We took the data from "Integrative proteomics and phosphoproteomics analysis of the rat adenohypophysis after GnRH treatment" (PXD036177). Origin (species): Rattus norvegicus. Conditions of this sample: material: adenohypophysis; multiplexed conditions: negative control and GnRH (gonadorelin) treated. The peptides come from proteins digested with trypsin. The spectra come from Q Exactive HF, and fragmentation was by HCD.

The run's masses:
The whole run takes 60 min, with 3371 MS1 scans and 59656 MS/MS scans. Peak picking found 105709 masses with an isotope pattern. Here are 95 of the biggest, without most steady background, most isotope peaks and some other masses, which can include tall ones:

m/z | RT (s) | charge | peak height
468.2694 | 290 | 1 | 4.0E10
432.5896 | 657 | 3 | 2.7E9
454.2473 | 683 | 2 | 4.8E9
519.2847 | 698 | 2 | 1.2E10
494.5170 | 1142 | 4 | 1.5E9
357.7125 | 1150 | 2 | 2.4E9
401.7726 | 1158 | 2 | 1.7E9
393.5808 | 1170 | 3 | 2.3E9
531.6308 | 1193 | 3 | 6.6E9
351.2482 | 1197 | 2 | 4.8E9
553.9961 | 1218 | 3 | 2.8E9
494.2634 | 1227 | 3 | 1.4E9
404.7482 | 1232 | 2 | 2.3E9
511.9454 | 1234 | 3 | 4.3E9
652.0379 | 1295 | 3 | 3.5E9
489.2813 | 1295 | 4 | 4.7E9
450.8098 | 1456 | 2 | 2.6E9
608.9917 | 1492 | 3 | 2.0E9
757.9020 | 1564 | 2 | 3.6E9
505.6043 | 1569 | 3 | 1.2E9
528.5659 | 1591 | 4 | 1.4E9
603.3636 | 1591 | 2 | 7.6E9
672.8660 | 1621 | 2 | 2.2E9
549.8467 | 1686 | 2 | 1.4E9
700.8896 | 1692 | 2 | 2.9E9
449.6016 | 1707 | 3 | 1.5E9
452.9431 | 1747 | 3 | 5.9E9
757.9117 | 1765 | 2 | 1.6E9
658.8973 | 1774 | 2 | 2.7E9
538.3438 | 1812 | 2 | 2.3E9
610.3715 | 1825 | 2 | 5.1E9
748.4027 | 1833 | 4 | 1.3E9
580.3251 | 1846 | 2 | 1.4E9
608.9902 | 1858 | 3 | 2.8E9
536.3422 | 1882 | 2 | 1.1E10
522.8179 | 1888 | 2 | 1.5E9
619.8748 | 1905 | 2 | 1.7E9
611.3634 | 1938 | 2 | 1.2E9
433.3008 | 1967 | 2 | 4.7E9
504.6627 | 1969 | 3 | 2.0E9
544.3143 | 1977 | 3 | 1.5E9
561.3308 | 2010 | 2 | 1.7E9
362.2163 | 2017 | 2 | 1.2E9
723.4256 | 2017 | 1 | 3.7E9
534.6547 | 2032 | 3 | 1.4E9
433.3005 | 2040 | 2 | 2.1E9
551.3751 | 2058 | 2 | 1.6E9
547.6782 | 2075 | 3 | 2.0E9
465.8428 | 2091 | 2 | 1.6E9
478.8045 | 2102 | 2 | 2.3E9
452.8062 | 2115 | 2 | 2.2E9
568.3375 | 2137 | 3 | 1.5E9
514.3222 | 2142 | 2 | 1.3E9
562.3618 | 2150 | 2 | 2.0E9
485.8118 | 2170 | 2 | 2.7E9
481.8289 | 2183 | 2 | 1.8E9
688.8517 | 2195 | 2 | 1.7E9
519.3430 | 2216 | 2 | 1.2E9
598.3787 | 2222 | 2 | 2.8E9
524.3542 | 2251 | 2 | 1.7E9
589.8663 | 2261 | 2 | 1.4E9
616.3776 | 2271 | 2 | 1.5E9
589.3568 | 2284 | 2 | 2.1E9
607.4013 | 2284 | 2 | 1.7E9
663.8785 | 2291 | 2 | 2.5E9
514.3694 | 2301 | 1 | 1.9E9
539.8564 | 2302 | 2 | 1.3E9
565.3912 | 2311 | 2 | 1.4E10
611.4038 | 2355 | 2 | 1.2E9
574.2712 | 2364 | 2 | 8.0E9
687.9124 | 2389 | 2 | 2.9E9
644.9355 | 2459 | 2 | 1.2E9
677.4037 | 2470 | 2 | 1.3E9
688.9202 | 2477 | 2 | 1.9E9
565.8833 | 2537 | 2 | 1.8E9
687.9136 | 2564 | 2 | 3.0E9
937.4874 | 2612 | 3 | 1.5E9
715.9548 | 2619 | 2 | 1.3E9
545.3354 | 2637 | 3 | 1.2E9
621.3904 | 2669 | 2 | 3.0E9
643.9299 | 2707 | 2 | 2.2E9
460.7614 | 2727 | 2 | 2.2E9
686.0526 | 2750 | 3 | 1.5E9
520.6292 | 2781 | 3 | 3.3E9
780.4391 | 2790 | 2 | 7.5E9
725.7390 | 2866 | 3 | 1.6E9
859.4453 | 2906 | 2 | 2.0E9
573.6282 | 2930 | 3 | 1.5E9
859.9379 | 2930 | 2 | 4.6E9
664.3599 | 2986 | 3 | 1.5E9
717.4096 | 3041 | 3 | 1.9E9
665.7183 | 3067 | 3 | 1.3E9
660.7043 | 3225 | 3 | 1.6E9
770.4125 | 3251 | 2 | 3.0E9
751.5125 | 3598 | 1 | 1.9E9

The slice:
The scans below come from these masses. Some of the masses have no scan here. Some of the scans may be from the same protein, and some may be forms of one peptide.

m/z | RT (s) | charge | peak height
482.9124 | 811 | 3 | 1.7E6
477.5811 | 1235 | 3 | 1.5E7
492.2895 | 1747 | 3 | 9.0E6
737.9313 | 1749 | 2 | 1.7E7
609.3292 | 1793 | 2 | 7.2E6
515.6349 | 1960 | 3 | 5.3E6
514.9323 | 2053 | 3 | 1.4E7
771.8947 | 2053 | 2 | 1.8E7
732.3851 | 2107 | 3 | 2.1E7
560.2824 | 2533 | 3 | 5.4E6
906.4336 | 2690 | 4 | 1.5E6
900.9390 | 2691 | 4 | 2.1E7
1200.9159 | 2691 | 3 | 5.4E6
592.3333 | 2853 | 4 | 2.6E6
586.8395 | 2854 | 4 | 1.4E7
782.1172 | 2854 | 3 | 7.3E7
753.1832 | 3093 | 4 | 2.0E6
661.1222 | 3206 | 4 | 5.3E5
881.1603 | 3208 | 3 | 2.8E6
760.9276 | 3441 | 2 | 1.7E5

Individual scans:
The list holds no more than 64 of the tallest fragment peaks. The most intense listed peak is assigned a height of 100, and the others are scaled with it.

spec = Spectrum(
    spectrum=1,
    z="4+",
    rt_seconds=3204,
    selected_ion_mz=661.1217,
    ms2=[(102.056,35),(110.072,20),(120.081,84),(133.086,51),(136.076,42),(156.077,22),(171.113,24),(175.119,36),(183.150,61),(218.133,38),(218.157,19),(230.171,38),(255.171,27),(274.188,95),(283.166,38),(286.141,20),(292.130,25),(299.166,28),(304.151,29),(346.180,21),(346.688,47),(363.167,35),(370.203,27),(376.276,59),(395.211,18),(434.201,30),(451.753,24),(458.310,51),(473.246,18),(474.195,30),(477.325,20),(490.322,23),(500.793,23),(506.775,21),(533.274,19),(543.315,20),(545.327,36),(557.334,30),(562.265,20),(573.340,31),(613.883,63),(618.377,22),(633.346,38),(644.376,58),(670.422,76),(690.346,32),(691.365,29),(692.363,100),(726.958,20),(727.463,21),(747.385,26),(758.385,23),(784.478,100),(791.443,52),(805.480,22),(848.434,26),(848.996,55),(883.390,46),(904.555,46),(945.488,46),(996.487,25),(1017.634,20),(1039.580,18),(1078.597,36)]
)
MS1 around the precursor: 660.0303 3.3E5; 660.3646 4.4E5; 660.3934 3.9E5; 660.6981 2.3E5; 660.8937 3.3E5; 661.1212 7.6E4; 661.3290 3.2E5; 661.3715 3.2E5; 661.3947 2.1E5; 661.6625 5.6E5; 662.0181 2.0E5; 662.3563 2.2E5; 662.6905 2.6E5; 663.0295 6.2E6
Candidate sequences:
1) [TMT6plex]-ALFARPDLLLLDEPTNMLDVR (0.99)
From: ATP-binding cassette sub-family F member 3 (Abcf3, Q66H39)
Peak labels: 175.12 y1 +R, 274.19 y2 +V, 633.35 y5 +MLD, 747.39 y6 +N, 848.43 y7 +T, 945.49 y8 +P, 473.25 y8++, 500.79 b7++, 557.33 b8++ +L, 613.88 b9++ +L, 670.42 b10++ +L, 726.96 b11++ +L, 784.48 b12++ +D, 849.00 b13++ +E, 102.06 imm E, 120.08 imm F, 230.17 intact tag, 727.46 b11++ M+1

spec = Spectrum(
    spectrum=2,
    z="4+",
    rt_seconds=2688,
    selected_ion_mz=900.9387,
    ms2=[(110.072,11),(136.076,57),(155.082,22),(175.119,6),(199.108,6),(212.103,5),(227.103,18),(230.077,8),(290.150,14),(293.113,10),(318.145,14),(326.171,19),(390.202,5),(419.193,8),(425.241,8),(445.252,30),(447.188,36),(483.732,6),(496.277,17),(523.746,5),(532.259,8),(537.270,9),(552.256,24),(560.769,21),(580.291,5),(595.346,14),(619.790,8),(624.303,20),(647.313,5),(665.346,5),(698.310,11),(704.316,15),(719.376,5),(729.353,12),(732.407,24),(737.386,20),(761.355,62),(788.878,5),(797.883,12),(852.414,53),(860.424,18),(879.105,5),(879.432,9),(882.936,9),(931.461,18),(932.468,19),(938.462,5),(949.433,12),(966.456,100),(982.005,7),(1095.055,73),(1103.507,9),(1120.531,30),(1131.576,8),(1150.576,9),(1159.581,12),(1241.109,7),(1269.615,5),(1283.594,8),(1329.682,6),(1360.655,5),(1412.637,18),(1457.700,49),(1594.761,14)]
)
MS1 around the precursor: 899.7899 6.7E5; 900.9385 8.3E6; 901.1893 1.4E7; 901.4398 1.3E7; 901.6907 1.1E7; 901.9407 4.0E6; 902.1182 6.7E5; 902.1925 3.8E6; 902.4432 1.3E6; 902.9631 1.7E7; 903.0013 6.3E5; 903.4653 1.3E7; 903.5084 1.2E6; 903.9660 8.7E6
Candidate sequences:
1) [TMT6plex]-C[Carbamidomethyl]FSIDNPGYEPEVVAVHPGGDTVAVGGSDGNVR (0.99)
From: WD repeat-containing protein 1 (Wdr1, Q5RKI0)
Peak labels: 175.12 y1 +R, 445.25 y4 +GNV, 647.31 y6 +SD, 761.36 y8 +GG, 860.42 y9 +V, 931.46 y10 +A, 1131.58 y12 +TV, 1360.66 y15 +GGD, 1457.70 y16 +P, 729.35 y16++, 1594.76 y17 +H, 797.88 y17++, 532.26 y17+++, 882.94 y19++ +AV, 932.47 y20++ +V, 982.01 y21++ +V, 1095.06 y23++ +PE, 1159.58 y24++ +E, 1241.11 y25++ +Y, 1269.62 y26++ +G, 879.11 y27+++ +P, 390.20 b1 +[TMT6plex]-C[Carbamidomethyl], 537.27 b2 +F, 624.30 b3 +S, 737.39 b4 +I, 852.41 b5 +D, 966.46 b6 +N, 1120.53 b8 +PG, 1283.59 b9 +Y, 1412.64 b10 +E, 788.88 y17-H2O++, 1150.58 y24-H2O++, 719.38 b4-H2O, 949.43 b6-NH3, 1103.51 b8-NH3, 938.46 a6, 155.08 internal PG, 199.11 internal EP-CO, 212.10 internal NP, 227.10 internal EP, 230.08 internal DN, 293.11 internal YE, 318.15 internal PGY, 326.17 internal PEV, 425.24 internal PEVV, 447.19 internal PGYE, 496.28 internal PEVVA, 595.35 internal PEVVAV, 110.07 imm H, 136.08 imm Y, 879.43 y27+++ M+1

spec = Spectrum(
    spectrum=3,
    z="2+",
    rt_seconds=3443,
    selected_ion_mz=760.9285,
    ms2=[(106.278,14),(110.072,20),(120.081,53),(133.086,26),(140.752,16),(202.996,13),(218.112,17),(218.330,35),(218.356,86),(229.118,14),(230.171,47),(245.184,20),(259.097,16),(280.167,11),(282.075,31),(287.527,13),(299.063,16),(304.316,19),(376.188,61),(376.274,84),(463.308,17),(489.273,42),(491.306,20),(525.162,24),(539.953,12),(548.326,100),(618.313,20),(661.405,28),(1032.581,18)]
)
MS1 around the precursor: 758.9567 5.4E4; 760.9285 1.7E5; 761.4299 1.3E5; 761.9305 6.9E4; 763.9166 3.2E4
Candidate sequences:
1) [Acetyl]-SVFLEELLGDK[TMT6plex] (0.99)
From: Nucleoredoxin (Nxn, A0A8I6A4C2)
Peak labels: 376.27 y1 +K[TMT6plex], 491.31 y2 +D, 548.33 y3 +G, 661.41 y4 +L, 1032.58 y7 +EEL, 229.12 b2 +[Acetyl]-SV, 376.19 b3 +F, 489.27 b4 +L, 618.31 b5 +E, 120.08 imm F, 230.17 intact tag

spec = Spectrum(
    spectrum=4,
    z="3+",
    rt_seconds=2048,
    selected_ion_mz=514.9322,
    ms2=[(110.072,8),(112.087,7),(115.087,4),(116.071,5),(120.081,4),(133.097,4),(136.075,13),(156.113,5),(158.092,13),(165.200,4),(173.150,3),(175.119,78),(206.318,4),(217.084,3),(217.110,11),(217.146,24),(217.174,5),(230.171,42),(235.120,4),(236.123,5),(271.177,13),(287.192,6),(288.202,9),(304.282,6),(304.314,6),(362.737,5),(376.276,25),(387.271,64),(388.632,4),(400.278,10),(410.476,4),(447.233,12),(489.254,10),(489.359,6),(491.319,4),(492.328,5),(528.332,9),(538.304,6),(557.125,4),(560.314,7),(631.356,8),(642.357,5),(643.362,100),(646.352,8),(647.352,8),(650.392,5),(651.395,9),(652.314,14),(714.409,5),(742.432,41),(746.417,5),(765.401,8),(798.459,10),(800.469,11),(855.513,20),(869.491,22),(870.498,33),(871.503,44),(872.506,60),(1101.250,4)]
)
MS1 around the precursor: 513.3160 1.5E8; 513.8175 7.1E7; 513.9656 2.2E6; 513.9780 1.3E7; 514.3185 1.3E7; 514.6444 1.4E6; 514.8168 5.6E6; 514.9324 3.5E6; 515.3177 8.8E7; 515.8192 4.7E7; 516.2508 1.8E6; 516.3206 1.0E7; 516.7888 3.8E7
Candidate sequences:
1) [TMT6plex]-GSDYLM[Oxidation]ALGSQR (0.99)
From: Pyridoxal kinase (Pdxk, O35331)
Peak labels: 175.12 y1 +R, 447.23 y4 +GSQ, 560.31 y5 +L, 631.36 y6 +A, 287.19 b1 +[TMT6plex]-G, 489.25 b3 +SD, 652.31 b4 +Y, 765.40 b5 +L, 158.09 y1-NH3, 112.09 imm R-NH3, 136.08 imm Y, 230.17 intact tag

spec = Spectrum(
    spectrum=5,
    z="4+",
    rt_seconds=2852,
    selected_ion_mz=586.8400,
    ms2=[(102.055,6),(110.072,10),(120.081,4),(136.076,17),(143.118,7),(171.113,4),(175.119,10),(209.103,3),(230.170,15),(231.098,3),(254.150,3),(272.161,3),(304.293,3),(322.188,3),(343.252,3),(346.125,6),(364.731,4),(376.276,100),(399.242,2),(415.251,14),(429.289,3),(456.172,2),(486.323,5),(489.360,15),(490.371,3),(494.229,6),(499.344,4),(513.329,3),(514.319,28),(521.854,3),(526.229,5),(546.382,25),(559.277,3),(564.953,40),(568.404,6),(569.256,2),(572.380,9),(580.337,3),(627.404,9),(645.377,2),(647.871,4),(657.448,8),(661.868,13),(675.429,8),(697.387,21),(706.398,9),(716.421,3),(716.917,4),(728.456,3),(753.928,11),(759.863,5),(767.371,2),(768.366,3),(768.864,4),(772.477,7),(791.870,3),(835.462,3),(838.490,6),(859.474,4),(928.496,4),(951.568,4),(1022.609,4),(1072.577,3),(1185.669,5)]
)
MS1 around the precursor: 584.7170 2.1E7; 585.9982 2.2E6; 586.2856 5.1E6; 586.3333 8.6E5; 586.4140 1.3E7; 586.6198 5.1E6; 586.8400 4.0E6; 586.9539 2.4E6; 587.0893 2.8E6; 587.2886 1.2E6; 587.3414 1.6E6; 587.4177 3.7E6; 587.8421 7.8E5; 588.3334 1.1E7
Candidate sequences:
1) [TMT6plex]-GQVLTSQELHALYEGLK[TMT6plex] (0.99)
From: Pyridoxal kinase (Pdxk, O35331)
Peak labels: 376.28 y1 +K[TMT6plex], 489.36 y2 +L, 546.38 y3 +G, 675.43 y4 +E, 838.49 y5 +Y, 951.57 y6 +L, 1022.61 y7 +A, 580.34 y8++ +H, 859.47 y13++, 415.25 b2 +[TMT6plex]-GQ, 514.32 b3 +V, 627.40 b4 +L, 728.46 b5 +T, 1072.58 b8 +SQE, 1185.67 b9 +L, 661.87 b10++ +H, 697.39 b11++ +A, 753.93 b12++ +L, 835.46 b13++ +Y, 928.50 b15++ +EG, 486.32 a3, 143.12 internal GL-CO, 171.11 internal GL, 209.10 internal HA, 322.19 internal LHA, 102.06 imm E, 110.07 imm H, 136.08 imm Y, 230.17 intact tag

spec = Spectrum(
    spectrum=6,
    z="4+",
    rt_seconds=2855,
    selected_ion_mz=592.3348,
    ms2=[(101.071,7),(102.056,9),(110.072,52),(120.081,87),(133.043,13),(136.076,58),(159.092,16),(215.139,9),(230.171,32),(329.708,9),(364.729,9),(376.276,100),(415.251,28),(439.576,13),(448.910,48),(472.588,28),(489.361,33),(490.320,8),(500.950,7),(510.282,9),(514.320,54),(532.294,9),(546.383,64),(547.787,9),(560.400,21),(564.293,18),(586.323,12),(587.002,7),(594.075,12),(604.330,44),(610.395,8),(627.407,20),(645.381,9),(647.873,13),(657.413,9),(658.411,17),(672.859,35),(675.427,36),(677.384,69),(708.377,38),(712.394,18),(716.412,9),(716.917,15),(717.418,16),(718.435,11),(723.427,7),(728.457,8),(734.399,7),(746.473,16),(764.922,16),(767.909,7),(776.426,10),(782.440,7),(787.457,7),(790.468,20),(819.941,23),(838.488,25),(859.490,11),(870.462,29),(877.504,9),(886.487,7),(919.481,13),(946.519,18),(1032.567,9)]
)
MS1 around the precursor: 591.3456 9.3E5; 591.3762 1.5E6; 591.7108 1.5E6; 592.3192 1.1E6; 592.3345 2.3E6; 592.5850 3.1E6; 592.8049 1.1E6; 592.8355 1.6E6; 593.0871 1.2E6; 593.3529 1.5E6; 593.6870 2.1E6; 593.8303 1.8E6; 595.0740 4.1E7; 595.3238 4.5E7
Relative to scan 5, the neutral mass is about 21.98 Da heavier. Recurring here: that scan's b3, b4, b5, y1, y2, y3, y4 and y5. Moved by the same mass, divided by the ion's charge: that scan's b10++ to 672.86, b11++ to 708.38, b12++ to 764.92, y13++ to 870.46.
Candidate sequences:
1) [TMT6plex]-GQVLTSQELHALYEGLK[TMT6plex] and a sodium ion in place of a proton (+21.982 Da), position not fixed by the fragments (0.90)
From: Pyridoxal kinase (Pdxk, O35331)
Peak labels: 376.28 y1 +K[TMT6plex], 489.36 y2 +L, 546.38 y3 +G, 675.43 y4 +E, 838.49 y5 +Y, 712.39 y10++, 776.43 y11++ +Q, 819.94 y12++ +S, 870.46 y13++ +T, 415.25 b2 +[TMT6plex]-GQ, 514.32 b3 +V, 627.41 b4 +L, 728.46 b5 +T, 672.86 b10++, 708.38 b11++ +A, 764.92 b12++ +L, 657.41 y4-H2O, 767.91 y11-NH3++, 215.14 internal LT, 101.07 imm Q, 102.06 imm E, 110.07 imm H, 136.08 imm Y, 230.17 intact tag

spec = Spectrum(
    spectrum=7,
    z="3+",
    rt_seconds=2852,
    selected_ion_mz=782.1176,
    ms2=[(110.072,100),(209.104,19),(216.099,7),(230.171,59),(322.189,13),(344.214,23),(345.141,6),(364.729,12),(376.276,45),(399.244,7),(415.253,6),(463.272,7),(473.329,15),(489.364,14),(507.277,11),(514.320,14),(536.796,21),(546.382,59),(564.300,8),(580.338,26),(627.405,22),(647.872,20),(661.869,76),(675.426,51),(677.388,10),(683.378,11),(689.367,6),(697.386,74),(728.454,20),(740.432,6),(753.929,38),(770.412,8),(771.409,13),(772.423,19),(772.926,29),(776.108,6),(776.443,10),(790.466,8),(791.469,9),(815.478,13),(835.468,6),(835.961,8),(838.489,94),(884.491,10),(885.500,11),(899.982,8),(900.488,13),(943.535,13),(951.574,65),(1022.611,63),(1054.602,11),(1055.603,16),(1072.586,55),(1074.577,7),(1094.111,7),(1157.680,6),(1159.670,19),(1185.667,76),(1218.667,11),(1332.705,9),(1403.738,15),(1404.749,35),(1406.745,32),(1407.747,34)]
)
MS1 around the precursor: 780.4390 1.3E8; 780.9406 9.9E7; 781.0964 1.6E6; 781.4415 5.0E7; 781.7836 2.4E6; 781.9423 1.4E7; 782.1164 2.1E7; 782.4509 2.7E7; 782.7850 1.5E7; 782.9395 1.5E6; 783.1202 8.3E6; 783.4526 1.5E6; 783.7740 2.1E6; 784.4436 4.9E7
Same neutral mass as scan 5, at another charge and at about the same time. The peaks in common include that scan's y1, y2, y3, y4, y5, y6, y7 and y8++.
Candidate sequences:
1) [TMT6plex]-GQVLTSQELHALYEGLK[TMT6plex] (0.99)
From: Pyridoxal kinase (Pdxk, O35331)
Peak labels: 376.28 y1 +K[TMT6plex], 489.36 y2 +L, 546.38 y3 +G, 675.43 y4 +E, 838.49 y5 +Y, 951.57 y6 +L, 1022.61 y7 +A, 1159.67 y8 +H, 580.34 y8++, 415.25 b2 +[TMT6plex]-GQ, 514.32 b3 +V, 627.41 b4 +L, 728.45 b5 +T, 815.48 b6 +S, 943.54 b7 +Q, 1072.59 b8 +E, 1185.67 b9 +L, 661.87 b10++ +H, 697.39 b11++ +A, 753.93 b12++ +L, 835.47 b13++ +Y, 899.98 b14++ +E, 1157.68 a9, 776.11 precursor-H2O+++, 776.44 precursor-NH3+++, 209.10 internal HA, 216.10 internal SQ, 322.19 internal LHA, 345.14 internal SQE, 110.07 imm H, 230.17 intact tag, 900.49 b14++ M+1

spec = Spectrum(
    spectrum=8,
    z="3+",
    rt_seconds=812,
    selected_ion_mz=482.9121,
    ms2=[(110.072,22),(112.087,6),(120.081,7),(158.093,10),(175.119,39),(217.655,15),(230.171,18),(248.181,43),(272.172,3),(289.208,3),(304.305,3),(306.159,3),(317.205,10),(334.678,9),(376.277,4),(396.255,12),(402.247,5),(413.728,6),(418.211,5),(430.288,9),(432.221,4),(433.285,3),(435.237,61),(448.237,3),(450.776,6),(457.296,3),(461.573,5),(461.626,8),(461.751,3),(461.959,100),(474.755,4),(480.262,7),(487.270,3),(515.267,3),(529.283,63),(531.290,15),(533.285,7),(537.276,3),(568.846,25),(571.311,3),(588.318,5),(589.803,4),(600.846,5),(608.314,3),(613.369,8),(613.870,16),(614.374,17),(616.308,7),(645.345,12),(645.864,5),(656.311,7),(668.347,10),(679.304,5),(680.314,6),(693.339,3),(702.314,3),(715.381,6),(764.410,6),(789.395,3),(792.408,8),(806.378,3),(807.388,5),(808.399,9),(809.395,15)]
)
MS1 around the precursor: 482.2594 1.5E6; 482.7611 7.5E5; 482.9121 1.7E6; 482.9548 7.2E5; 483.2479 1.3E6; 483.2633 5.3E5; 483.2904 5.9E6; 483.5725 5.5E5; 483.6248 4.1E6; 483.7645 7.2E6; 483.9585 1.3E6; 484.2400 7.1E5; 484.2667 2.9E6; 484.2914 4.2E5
Candidate sequences:
1) [TMT6plex]-DTSM[Oxidation]VHELNR (0.99)
From: SEC61 translocon subunit alpha 2 (Sec61a1, A0A8I5ZUX5)
Peak labels: 175.12 y1 +R, 402.25 y3 +LN, 531.29 y4 +E, 668.35 y5 +H, 334.68 y5++, 680.31 b4, 158.09 y1-NH3, 515.27 b3-H2O, 715.38 b5-CH4SO, 317.21 a1, 110.07 imm H, 112.09 imm R-NH3, 230.17 intact tag

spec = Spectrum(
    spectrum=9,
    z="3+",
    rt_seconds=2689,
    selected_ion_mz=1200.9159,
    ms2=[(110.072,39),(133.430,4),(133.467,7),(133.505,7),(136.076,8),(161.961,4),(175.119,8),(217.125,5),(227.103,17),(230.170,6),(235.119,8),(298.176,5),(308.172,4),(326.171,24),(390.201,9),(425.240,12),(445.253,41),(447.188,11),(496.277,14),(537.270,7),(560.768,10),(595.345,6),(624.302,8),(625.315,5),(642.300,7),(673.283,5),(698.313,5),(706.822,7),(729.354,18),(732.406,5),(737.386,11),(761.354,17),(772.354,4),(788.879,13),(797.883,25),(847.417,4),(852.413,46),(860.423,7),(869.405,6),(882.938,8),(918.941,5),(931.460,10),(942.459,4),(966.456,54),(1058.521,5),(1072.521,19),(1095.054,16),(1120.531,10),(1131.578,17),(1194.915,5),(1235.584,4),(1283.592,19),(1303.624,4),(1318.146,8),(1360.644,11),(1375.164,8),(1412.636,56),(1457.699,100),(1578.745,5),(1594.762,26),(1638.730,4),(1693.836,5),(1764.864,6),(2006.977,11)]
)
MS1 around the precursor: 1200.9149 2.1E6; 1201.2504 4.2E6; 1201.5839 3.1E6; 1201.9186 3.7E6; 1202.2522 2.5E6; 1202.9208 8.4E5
The same neutral mass as scan 2, at another charge and at about the same time. Recurring here: that scan's y12, y15, y16, y16++, y17, y17++, y19++ and y23++.
Candidate sequences:
1) [TMT6plex]-C[Carbamidomethyl]FSIDNPGYEPEVVAVHPGGDTVAVGGSDGNVR (0.99)
From: WD repeat-containing protein 1 (Wdr1, Q5RKI0)
Peak labels: 175.12 y1 +R, 445.25 y4 +GNV, 761.35 y8, 860.42 y9 +V, 931.46 y10 +A, 1131.58 y12 +TV, 1303.62 y14 +GD, 1360.64 y15 +G, 1457.70 y16 +P, 729.35 y16++, 1594.76 y17 +H, 797.88 y17++, 1693.84 y18 +V, 847.42 y18++, 1764.86 y19 +A, 882.94 y19++, 1095.05 y23++, 1318.15 y27++, 1375.16 y28++ +N, 390.20 b1 +[TMT6plex]-C[Carbamidomethyl], 537.27 b2 +F, 624.30 b3 +S, 737.39 b4 +I, 852.41 b5 +D, 966.46 b6 +N, 1120.53 b8 +PG, 1283.59 b9 +Y, 1412.64 b10 +E, 1638.73 b12 +PE, 2006.98 b16, 1072.52 b17++ +H, 1235.58 b21++, 1578.75 b29++, 788.88 y17-H2O++, 1194.92 precursor-H2O+++, 227.10 internal EP, 235.12 internal HP, 308.17 internal AVH, 326.17 internal PEV, 425.24 internal PEVV, 447.19 internal PGYE, 496.28 internal PEVVA, 595.35 internal PEVVAV, 673.28 internal PGYEPE, 110.07 imm H, 136.08 imm Y, 230.17 intact tag

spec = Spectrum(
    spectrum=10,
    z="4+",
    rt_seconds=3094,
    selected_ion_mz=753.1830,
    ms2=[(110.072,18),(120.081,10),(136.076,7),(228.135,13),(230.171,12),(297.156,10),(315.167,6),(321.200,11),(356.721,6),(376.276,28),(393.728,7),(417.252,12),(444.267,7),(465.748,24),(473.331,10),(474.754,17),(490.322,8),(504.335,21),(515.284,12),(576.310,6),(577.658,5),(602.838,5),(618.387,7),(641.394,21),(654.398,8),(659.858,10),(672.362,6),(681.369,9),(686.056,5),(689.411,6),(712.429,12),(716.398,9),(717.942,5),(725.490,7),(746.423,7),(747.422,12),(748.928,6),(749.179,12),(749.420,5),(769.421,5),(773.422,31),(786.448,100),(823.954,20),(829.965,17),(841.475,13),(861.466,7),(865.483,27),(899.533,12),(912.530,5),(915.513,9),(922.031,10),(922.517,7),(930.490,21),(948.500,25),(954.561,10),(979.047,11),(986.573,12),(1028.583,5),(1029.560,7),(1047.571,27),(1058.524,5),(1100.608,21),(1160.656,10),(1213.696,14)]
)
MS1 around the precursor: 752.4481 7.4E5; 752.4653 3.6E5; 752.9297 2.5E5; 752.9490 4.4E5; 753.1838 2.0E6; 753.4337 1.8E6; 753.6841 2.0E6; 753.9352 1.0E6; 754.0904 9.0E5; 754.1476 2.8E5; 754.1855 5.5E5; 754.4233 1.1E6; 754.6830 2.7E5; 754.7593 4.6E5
Candidate sequences:
1) [TMT6plex]-MK[TMT6plex]DLEENLNIAINVIEAHQK[TMT6plex] (0.99)
From: Ataxin-10 (Atxn10, Q9ER24)
Peak labels: 376.28 y1 +K[TMT6plex], 504.34 y2 +Q, 641.39 y3 +H, 321.20 y3++, 712.43 y4 +A, 356.72 y4++, 841.48 y5 +E, 954.56 y6 +I, 417.25 b3++ +[TMT6plex]-MK[TMT6plex]D, 602.84 b6++ +LEE, 659.86 b7++ +N, 716.40 b8++ +L, 773.42 b9++ +N, 829.97 b10++ +I, 865.48 b11++ +A, 922.03 b12++ +I, 979.05 b13++ +N, 1028.58 b14++ +V, 748.93 precursor-NH3++++, 110.07 imm H, 230.17 intact tag, 749.18 precursor-NH3++++ M+1
Probable second peptide in the scan: [TMT6plex]-LFQENSVLNSLPLNSLSR (3+), giving 490.32 b2, 576.31 y5, 618.39 b3, 747.42 b4, 786.45 y7, 861.47 b5, 899.53 y8, 948.50 b6, 1047.57 b7, 1100.61 y10, 1160.66 b8, 1213.70 y11

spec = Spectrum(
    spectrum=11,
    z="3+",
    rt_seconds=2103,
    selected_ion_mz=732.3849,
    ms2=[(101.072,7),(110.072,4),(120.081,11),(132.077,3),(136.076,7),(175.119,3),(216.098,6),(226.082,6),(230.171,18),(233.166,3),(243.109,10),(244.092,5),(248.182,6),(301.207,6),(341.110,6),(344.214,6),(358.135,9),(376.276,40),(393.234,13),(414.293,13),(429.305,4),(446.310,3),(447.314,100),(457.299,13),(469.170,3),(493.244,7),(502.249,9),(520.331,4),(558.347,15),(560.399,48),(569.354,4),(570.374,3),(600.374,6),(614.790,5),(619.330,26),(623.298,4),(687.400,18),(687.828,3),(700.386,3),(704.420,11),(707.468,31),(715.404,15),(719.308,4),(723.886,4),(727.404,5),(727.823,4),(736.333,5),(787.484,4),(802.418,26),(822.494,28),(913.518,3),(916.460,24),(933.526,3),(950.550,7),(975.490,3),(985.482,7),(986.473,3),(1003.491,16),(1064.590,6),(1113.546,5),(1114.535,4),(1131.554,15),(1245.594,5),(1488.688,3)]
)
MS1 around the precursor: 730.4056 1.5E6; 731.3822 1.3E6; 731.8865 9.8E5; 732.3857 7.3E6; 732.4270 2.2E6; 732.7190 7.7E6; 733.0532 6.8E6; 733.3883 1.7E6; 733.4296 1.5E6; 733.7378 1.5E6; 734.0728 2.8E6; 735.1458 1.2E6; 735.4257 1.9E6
Candidate sequences:
1) [TMT6plex]-NLTEDNSQNQDFIAK[TMT6plex] (0.99)
From: Ataxin-10 (Atxn10, Q9ER24)
Peak labels: 376.28 y1 +K[TMT6plex], 447.31 y2 +A, 560.40 y3 +I, 707.47 y4 +F, 822.49 y5 +D, 950.55 y6 +Q, 1064.59 y7 +N, 344.21 b1 +[TMT6plex]-N, 457.30 b2 +L, 558.35 b3 +T, 802.42 b5 +ED, 916.46 b6 +N, 1003.49 b7 +S, 1131.55 b8 +Q, 1245.59 b9 +N, 1488.69 b11 +QD, 933.53 y6-NH3, 985.48 b7-H2O, 986.47 b7-NH3, 1113.55 b8-H2O, 1114.54 b8-NH3, 429.31 a2, 216.10 internal SQ, 243.11 internal QN, 244.09 internal QD, 358.14 internal NQD, 101.07 imm Q, 120.08 imm F, 230.17 intact tag

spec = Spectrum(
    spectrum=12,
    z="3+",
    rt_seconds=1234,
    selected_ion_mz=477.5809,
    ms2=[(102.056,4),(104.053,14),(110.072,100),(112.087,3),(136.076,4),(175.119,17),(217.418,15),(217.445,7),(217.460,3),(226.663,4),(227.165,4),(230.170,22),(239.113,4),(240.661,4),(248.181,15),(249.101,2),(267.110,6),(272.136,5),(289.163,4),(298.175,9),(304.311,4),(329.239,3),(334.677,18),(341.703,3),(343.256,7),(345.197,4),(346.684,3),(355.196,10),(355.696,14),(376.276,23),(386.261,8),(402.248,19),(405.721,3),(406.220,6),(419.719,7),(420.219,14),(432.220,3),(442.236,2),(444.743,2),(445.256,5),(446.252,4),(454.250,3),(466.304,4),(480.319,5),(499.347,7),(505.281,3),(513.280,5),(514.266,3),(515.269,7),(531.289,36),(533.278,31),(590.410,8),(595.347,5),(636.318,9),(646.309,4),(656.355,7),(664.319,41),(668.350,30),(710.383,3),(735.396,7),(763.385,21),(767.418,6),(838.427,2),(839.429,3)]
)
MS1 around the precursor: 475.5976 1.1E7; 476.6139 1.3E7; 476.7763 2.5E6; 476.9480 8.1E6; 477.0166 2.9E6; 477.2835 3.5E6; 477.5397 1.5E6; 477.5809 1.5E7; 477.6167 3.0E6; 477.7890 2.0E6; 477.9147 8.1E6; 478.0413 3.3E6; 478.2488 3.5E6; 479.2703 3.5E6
Compared with scan 8, the neutral mass is about 15.99 Da lighter. Shared peaks include that scan's y1, y3, y4, y5 and y5++. Shifted by that mass: scan 8's b4 to 664.32.
Candidate sequences:
1) [TMT6plex]-DTSMVHELNR (0.99)
From: SEC61 translocon subunit alpha 2 (Sec61a1, A0A8I5ZUX5)
Peak labels: 175.12 y1 +R, 289.16 y2 +N, 402.25 y3 +L, 531.29 y4 +E, 668.35 y5 +H, 334.68 y5++, 767.42 y6 +V, 345.20 b1 +[TMT6plex]-D, 446.25 b2 +T, 533.28 b3 +S, 664.32 b4 +M, 763.39 b5 +V, 272.14 y2-NH3, 513.28 y4-H2O, 514.27 y4-NH3, 515.27 b3-H2O, 646.31 b4-H2O, 505.28 a3, 735.40 a5, 239.11 internal HE-CO, 249.10 internal HE-H2O, 267.11 internal HE, 102.06 imm E, 104.05 imm M, 110.07 imm H, 112.09 imm R-NH3, 230.17 intact tag

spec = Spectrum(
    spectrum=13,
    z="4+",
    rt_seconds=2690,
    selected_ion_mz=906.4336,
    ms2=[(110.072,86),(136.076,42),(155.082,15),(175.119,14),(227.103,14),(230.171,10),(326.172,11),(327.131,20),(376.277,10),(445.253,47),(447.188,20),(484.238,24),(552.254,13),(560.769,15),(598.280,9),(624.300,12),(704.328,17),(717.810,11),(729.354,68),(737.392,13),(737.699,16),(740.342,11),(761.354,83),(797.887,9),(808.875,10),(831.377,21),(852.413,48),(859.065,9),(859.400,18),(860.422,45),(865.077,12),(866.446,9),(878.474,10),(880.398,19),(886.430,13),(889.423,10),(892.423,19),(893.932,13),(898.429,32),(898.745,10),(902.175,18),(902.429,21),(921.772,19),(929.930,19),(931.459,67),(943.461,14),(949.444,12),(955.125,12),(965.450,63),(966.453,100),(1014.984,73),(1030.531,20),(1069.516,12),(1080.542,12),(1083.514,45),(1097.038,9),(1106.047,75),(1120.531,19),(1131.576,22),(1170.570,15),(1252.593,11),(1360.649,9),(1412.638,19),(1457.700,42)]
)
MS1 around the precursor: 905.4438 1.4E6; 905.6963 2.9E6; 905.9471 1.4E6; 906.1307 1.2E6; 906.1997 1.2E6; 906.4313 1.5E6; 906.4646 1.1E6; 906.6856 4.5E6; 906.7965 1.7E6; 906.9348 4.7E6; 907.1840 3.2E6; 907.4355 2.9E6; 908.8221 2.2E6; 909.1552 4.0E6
Candidate sequences: not identified

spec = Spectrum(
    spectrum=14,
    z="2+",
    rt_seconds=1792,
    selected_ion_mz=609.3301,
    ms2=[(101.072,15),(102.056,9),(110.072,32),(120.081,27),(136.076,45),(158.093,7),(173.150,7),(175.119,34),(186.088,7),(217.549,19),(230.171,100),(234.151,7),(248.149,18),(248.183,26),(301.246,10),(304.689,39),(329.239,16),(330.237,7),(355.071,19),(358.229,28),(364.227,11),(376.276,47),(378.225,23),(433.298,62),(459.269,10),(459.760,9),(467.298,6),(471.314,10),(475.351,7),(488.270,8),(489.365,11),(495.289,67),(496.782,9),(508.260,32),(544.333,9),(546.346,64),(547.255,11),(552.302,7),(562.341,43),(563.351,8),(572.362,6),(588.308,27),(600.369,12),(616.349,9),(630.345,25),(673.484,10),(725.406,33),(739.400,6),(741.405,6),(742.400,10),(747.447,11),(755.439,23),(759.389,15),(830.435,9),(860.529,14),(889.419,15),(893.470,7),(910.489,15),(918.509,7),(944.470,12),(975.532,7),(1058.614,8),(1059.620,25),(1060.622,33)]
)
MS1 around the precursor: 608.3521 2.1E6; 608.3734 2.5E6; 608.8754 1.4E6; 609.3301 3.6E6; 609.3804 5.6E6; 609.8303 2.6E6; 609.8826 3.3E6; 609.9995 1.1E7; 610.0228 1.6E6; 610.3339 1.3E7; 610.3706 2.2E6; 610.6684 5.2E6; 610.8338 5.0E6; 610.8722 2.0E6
Candidate sequences:
1) [TMT6plex]-VWDEANVR (0.90)
From: Serine dehydratase-like (Sdsl, A0A6N3IN21)
Peak labels: 175.12 y1 +R, 459.27 y4 +ANV, 588.31 y5 +E, 889.42 y7 +WD, 329.24 b1 +[TMT6plex]-V, 630.35 b3 +WD, 759.39 b4 +E, 830.44 b5 +A, 944.47 b6 +N, 158.09 y1-NH3, 301.25 a1, 102.06 imm E, 230.17 intact tag
Probable second peptide in the scan: [TMT6plex]-QHLFYGQYEGK[TMT6plex] (3+), giving 376.28 y1, 433.30 y2, 495.29 b2, 562.34 y3, 725.41 y4, 755.44 b4, 910.49 y6, 918.51 b5, 975.53 b6

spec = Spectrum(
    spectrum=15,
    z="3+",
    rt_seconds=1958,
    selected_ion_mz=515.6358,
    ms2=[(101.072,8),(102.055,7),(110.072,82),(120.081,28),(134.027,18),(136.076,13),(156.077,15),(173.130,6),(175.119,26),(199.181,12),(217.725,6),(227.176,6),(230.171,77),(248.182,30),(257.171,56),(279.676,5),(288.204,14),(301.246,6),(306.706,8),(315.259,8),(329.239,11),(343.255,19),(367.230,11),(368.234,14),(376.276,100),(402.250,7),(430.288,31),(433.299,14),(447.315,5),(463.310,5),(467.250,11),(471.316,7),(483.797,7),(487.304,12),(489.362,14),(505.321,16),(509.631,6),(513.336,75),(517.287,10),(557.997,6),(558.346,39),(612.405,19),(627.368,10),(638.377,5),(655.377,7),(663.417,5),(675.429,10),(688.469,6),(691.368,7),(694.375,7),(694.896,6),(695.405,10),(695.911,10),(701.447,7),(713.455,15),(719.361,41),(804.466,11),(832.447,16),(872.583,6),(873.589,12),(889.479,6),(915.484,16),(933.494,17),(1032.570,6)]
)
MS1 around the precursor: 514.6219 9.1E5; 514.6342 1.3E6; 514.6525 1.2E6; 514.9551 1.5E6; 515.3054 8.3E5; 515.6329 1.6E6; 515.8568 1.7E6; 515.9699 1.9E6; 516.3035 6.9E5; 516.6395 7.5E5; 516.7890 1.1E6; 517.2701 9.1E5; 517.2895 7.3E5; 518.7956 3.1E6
Candidate sequences:
1) [TMT6plex]-SIQ[Deamidated]C[Carbamidomethyl]LTVHK[TMT6plex] (0.85)
2) anything else (0.15)
From: WD repeat-containing protein 1 (Wdr1, Q5RKI0)
Peak labels: 376.28 y1 +K[TMT6plex], 513.34 y2 +H, 257.17 y2++, 612.41 y3 +V, 306.71 y3++, 713.46 y4 +T, 430.29 b2 +[TMT6plex]-SI, 719.36 b4 +Q[Deamidated]C[Carbamidomethyl], 832.45 b5 +L, 933.49 b6 +T, 1032.57 b7 +V, 915.48 b6-H2O, 691.37 a4, 509.63 precursor-H2O+++, 110.07 imm H, 230.17 intact tag

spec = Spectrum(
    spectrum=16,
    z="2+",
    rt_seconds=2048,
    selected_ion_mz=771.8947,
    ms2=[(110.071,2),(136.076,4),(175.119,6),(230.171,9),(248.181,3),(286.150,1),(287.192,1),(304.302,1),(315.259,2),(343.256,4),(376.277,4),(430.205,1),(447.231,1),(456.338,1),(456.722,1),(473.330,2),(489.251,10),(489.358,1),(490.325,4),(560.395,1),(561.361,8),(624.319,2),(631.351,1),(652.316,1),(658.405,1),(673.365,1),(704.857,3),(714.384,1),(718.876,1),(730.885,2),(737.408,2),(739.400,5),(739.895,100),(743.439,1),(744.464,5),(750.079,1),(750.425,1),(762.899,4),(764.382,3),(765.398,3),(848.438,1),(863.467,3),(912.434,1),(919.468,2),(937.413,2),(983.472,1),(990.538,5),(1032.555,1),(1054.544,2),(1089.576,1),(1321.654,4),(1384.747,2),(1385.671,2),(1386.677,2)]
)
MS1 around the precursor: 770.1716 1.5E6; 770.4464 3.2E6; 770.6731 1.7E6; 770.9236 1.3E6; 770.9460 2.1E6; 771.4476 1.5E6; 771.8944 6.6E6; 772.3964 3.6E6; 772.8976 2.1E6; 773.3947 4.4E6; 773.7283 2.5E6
The same neutral mass as scan 4, at another charge and at about the same time. The peaks in common include scan 4's b1, b3, b4, b5, y1, y4 and y6.
Candidate sequences:
1) [TMT6plex]-GSDYLM[Oxidation]ALGSQR (0.99)
From: Pyridoxal kinase (Pdxk, O35331)
Peak labels: 175.12 y1 +R, 447.23 y4 +GSQ, 631.35 y6 +AL, 1054.54 y9 +YLM[Oxidation], 287.19 b1 +[TMT6plex]-G, 489.25 b3 +SD, 652.32 b4 +Y, 765.40 b5 +L, 912.43 b6 +M[Oxidation], 983.47 b7 +A, 286.15 y2-NH3, 430.21 y4-NH3, 990.54 y9-CH4SO, 848.44 b6-CH4SO, 919.47 b7-CH4SO, 1032.56 b8-CH4SO, 1089.58 b9-CH4SO, 624.32 a4, 737.41 a5, 739.90 precursor-CH4SO++, 136.08 imm Y, 230.17 intact tag

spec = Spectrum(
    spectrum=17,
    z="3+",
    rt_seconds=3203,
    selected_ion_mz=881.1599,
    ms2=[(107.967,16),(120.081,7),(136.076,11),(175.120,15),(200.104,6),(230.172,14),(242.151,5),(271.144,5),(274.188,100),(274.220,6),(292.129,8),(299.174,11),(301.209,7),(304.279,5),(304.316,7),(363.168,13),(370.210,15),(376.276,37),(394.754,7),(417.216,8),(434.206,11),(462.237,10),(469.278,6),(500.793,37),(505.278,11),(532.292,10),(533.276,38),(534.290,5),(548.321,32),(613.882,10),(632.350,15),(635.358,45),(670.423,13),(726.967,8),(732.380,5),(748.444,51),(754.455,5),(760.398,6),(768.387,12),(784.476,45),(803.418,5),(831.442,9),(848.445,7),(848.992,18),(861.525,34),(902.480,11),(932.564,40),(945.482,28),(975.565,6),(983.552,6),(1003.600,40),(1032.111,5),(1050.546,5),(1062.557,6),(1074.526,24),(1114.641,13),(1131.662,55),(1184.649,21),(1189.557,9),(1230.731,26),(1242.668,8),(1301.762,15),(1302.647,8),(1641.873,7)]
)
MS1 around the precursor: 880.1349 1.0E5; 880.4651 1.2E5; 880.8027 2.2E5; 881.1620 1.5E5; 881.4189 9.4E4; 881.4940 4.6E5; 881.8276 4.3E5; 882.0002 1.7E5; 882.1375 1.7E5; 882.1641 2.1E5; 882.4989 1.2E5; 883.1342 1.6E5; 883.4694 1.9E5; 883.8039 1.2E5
The same neutral mass as scan 1, at another charge and at about the same time. The peaks in common include scan 1's b10++, b11++, b12++, b13++, y1, y2, y7 and y8.
Candidate sequences:
1) [TMT6plex]-ALFARPDLLLLDEPTNMLDVR (0.99)
From: ATP-binding cassette sub-family F member 3 (Abcf3, Q66H39)
Peak labels: 175.12 y1 +R, 274.19 y2 +V, 848.45 y7, 945.48 y8 +P, 1074.53 y9 +E, 1189.56 y10 +D, 1302.65 y11 +L, 1641.87 y14 +LLL, 301.21 b1 +[TMT6plex]-A, 394.75 b5++, 500.79 b7++ +PD, 613.88 b9++ +LL, 670.42 b10++ +L, 726.97 b11++ +L, 784.48 b12++ +D, 848.99 b13++ +E, 1184.65 b19++, 983.55 b7-NH3, 548.32 b8-H2O++, 120.08 imm F, 230.17 intact tag

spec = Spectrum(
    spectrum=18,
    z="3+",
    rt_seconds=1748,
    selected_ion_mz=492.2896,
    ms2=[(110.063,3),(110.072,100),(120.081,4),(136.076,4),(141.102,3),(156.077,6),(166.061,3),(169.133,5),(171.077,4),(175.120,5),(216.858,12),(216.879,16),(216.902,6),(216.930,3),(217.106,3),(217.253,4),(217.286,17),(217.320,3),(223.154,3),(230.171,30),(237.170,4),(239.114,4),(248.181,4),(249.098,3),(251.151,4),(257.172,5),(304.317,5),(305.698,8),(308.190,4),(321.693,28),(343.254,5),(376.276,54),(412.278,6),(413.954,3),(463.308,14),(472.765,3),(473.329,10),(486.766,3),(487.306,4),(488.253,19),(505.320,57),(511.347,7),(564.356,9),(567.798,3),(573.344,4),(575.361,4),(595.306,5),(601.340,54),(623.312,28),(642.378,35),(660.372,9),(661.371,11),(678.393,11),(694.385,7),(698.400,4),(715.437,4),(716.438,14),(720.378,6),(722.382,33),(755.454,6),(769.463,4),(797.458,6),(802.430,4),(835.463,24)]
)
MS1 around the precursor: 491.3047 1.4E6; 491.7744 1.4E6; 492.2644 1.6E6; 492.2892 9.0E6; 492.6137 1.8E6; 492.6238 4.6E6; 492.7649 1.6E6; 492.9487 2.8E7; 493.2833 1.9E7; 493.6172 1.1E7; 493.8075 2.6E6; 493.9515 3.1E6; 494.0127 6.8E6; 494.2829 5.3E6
Candidate sequences:
1) [TMT6plex]-EELPVNTSK[TMT6plex] (0.99)
From: Protein LYRIC (Mtdh, Q9Z1W6)
Peak labels: 376.28 y1 +K[TMT6plex], 463.31 y2 +S, 564.36 y3 +T, 678.39 y4 +N, 488.25 b2 +[TMT6plex]-EE, 601.34 b3 +L, 698.40 b4 +P, 797.46 b5 +V, 223.15 y2-H2O++, 661.37 y4-NH3, 573.34 a3, 769.46 a5, 230.17 intact tag

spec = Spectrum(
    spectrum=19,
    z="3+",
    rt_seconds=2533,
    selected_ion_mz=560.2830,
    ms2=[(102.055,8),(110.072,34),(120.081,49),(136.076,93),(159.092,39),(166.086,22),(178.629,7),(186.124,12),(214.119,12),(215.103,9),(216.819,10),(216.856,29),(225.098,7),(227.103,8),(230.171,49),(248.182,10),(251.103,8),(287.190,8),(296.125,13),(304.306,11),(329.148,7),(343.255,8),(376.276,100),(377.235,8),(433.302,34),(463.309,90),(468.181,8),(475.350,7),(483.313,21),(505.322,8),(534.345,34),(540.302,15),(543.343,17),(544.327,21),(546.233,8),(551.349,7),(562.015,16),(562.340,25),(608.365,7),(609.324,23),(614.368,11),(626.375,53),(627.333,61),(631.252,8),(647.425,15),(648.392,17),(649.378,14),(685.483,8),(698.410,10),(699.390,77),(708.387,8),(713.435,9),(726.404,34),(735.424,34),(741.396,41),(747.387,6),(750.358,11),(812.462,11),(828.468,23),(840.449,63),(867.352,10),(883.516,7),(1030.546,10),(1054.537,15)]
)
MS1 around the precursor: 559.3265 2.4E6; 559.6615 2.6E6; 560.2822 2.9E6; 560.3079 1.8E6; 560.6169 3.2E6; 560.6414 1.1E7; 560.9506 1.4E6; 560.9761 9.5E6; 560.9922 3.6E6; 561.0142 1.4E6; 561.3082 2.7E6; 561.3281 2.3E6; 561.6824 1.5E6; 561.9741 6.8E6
Candidate sequences:
1) [TMT6plex]-GPVTDLAYSHDGAF (0.50)
2) anything else (0.50)
From: WD repeat-containing protein 1 (Wdr1, Q5RKI0), if the peptide is right
Peak labels: 166.09 y1 +F, 546.23 y5, 867.35 y8 +AYS, 287.19 b1 +[TMT6plex]-G, 483.31 b3 +PV, 699.39 b5 +TD, 812.46 b6 +L, 883.52 b7 +A, 110.07 imm H, 120.08 imm F, 136.08 imm Y, 230.17 intact tag

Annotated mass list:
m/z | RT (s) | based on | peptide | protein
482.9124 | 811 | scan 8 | [TMT6plex]-DTSM[Oxidation]VHELNR | Sec61a1
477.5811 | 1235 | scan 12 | [TMT6plex]-DTSMVHELNR | Sec61a1
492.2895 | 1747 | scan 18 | [TMT6plex]-EELPVNTSK[TMT6plex] | Mtdh
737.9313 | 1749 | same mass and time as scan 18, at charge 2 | [TMT6plex]-EELPVNTSK[TMT6plex] | Mtdh
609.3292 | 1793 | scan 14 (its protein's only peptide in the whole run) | [TMT6plex]-VWDEANVR | Sdsl (rests on one peptide)
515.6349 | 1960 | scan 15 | [TMT6plex]-SIQ[Deamidated]C[Carbamidomethyl]LTVHK[TMT6plex] | Wdr1
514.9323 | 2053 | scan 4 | [TMT6plex]-GSDYLM[Oxidation]ALGSQR | Pdxk
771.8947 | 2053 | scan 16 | [TMT6plex]-GSDYLM[Oxidation]ALGSQR | Pdxk
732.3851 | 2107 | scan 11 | [TMT6plex]-NLTEDNSQNQDFIAK[TMT6plex] | Atxn10
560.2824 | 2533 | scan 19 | [TMT6plex]-GPVTDLAYSHDGAF (uncertain) | Wdr1, if the peptide is right
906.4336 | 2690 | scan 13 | no label | -
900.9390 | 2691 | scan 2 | [TMT6plex]-C[Carbamidomethyl]FSIDNPGYEPEVVAVHPGGDTVAVGGSDGNVR | Wdr1
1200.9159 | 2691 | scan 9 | [TMT6plex]-C[Carbamidomethyl]FSIDNPGYEPEVVAVHPGGDTVAVGGSDGNVR | Wdr1
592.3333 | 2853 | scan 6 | [TMT6plex]-GQVLTSQELHALYEGLK[TMT6plex] + a sodium ion in place of a proton (+21.982 Da) (site open) | Pdxk
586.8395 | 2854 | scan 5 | [TMT6plex]-GQVLTSQELHALYEGLK[TMT6plex] | Pdxk
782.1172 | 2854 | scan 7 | [TMT6plex]-GQVLTSQELHALYEGLK[TMT6plex] | Pdxk
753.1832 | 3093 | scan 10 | [TMT6plex]-MK[TMT6plex]DLEENLNIAINVIEAHQK[TMT6plex] | Atxn10
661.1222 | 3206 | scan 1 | [TMT6plex]-ALFARPDLLLLDEPTNMLDVR | Abcf3
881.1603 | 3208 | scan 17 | [TMT6plex]-ALFARPDLLLLDEPTNMLDVR | Abcf3
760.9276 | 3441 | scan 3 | [Acetyl]-SVFLEELLGDK[TMT6plex] | Nxn

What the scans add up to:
- Scans 2, 9 and 15: 2 peptides of WD repeat-containing protein 1 (Wdr1, Q5RKI0). These scans cover residues 322-330 and 438-470 of its 606 residues. Scan 19 may belong here too.
- Scans 4, 5, 6, 7 and 16: 2 peptides of Pyridoxal kinase (Pdxk, O35331). These scans cover residues 54-70 and 195-206 of its 312 residues.
- Scans 10 and 11: 2 peptides of Ataxin-10 (Atxn10, Q9ER24). These scans cover residues 190-209 and 424-438 of its 475 residues.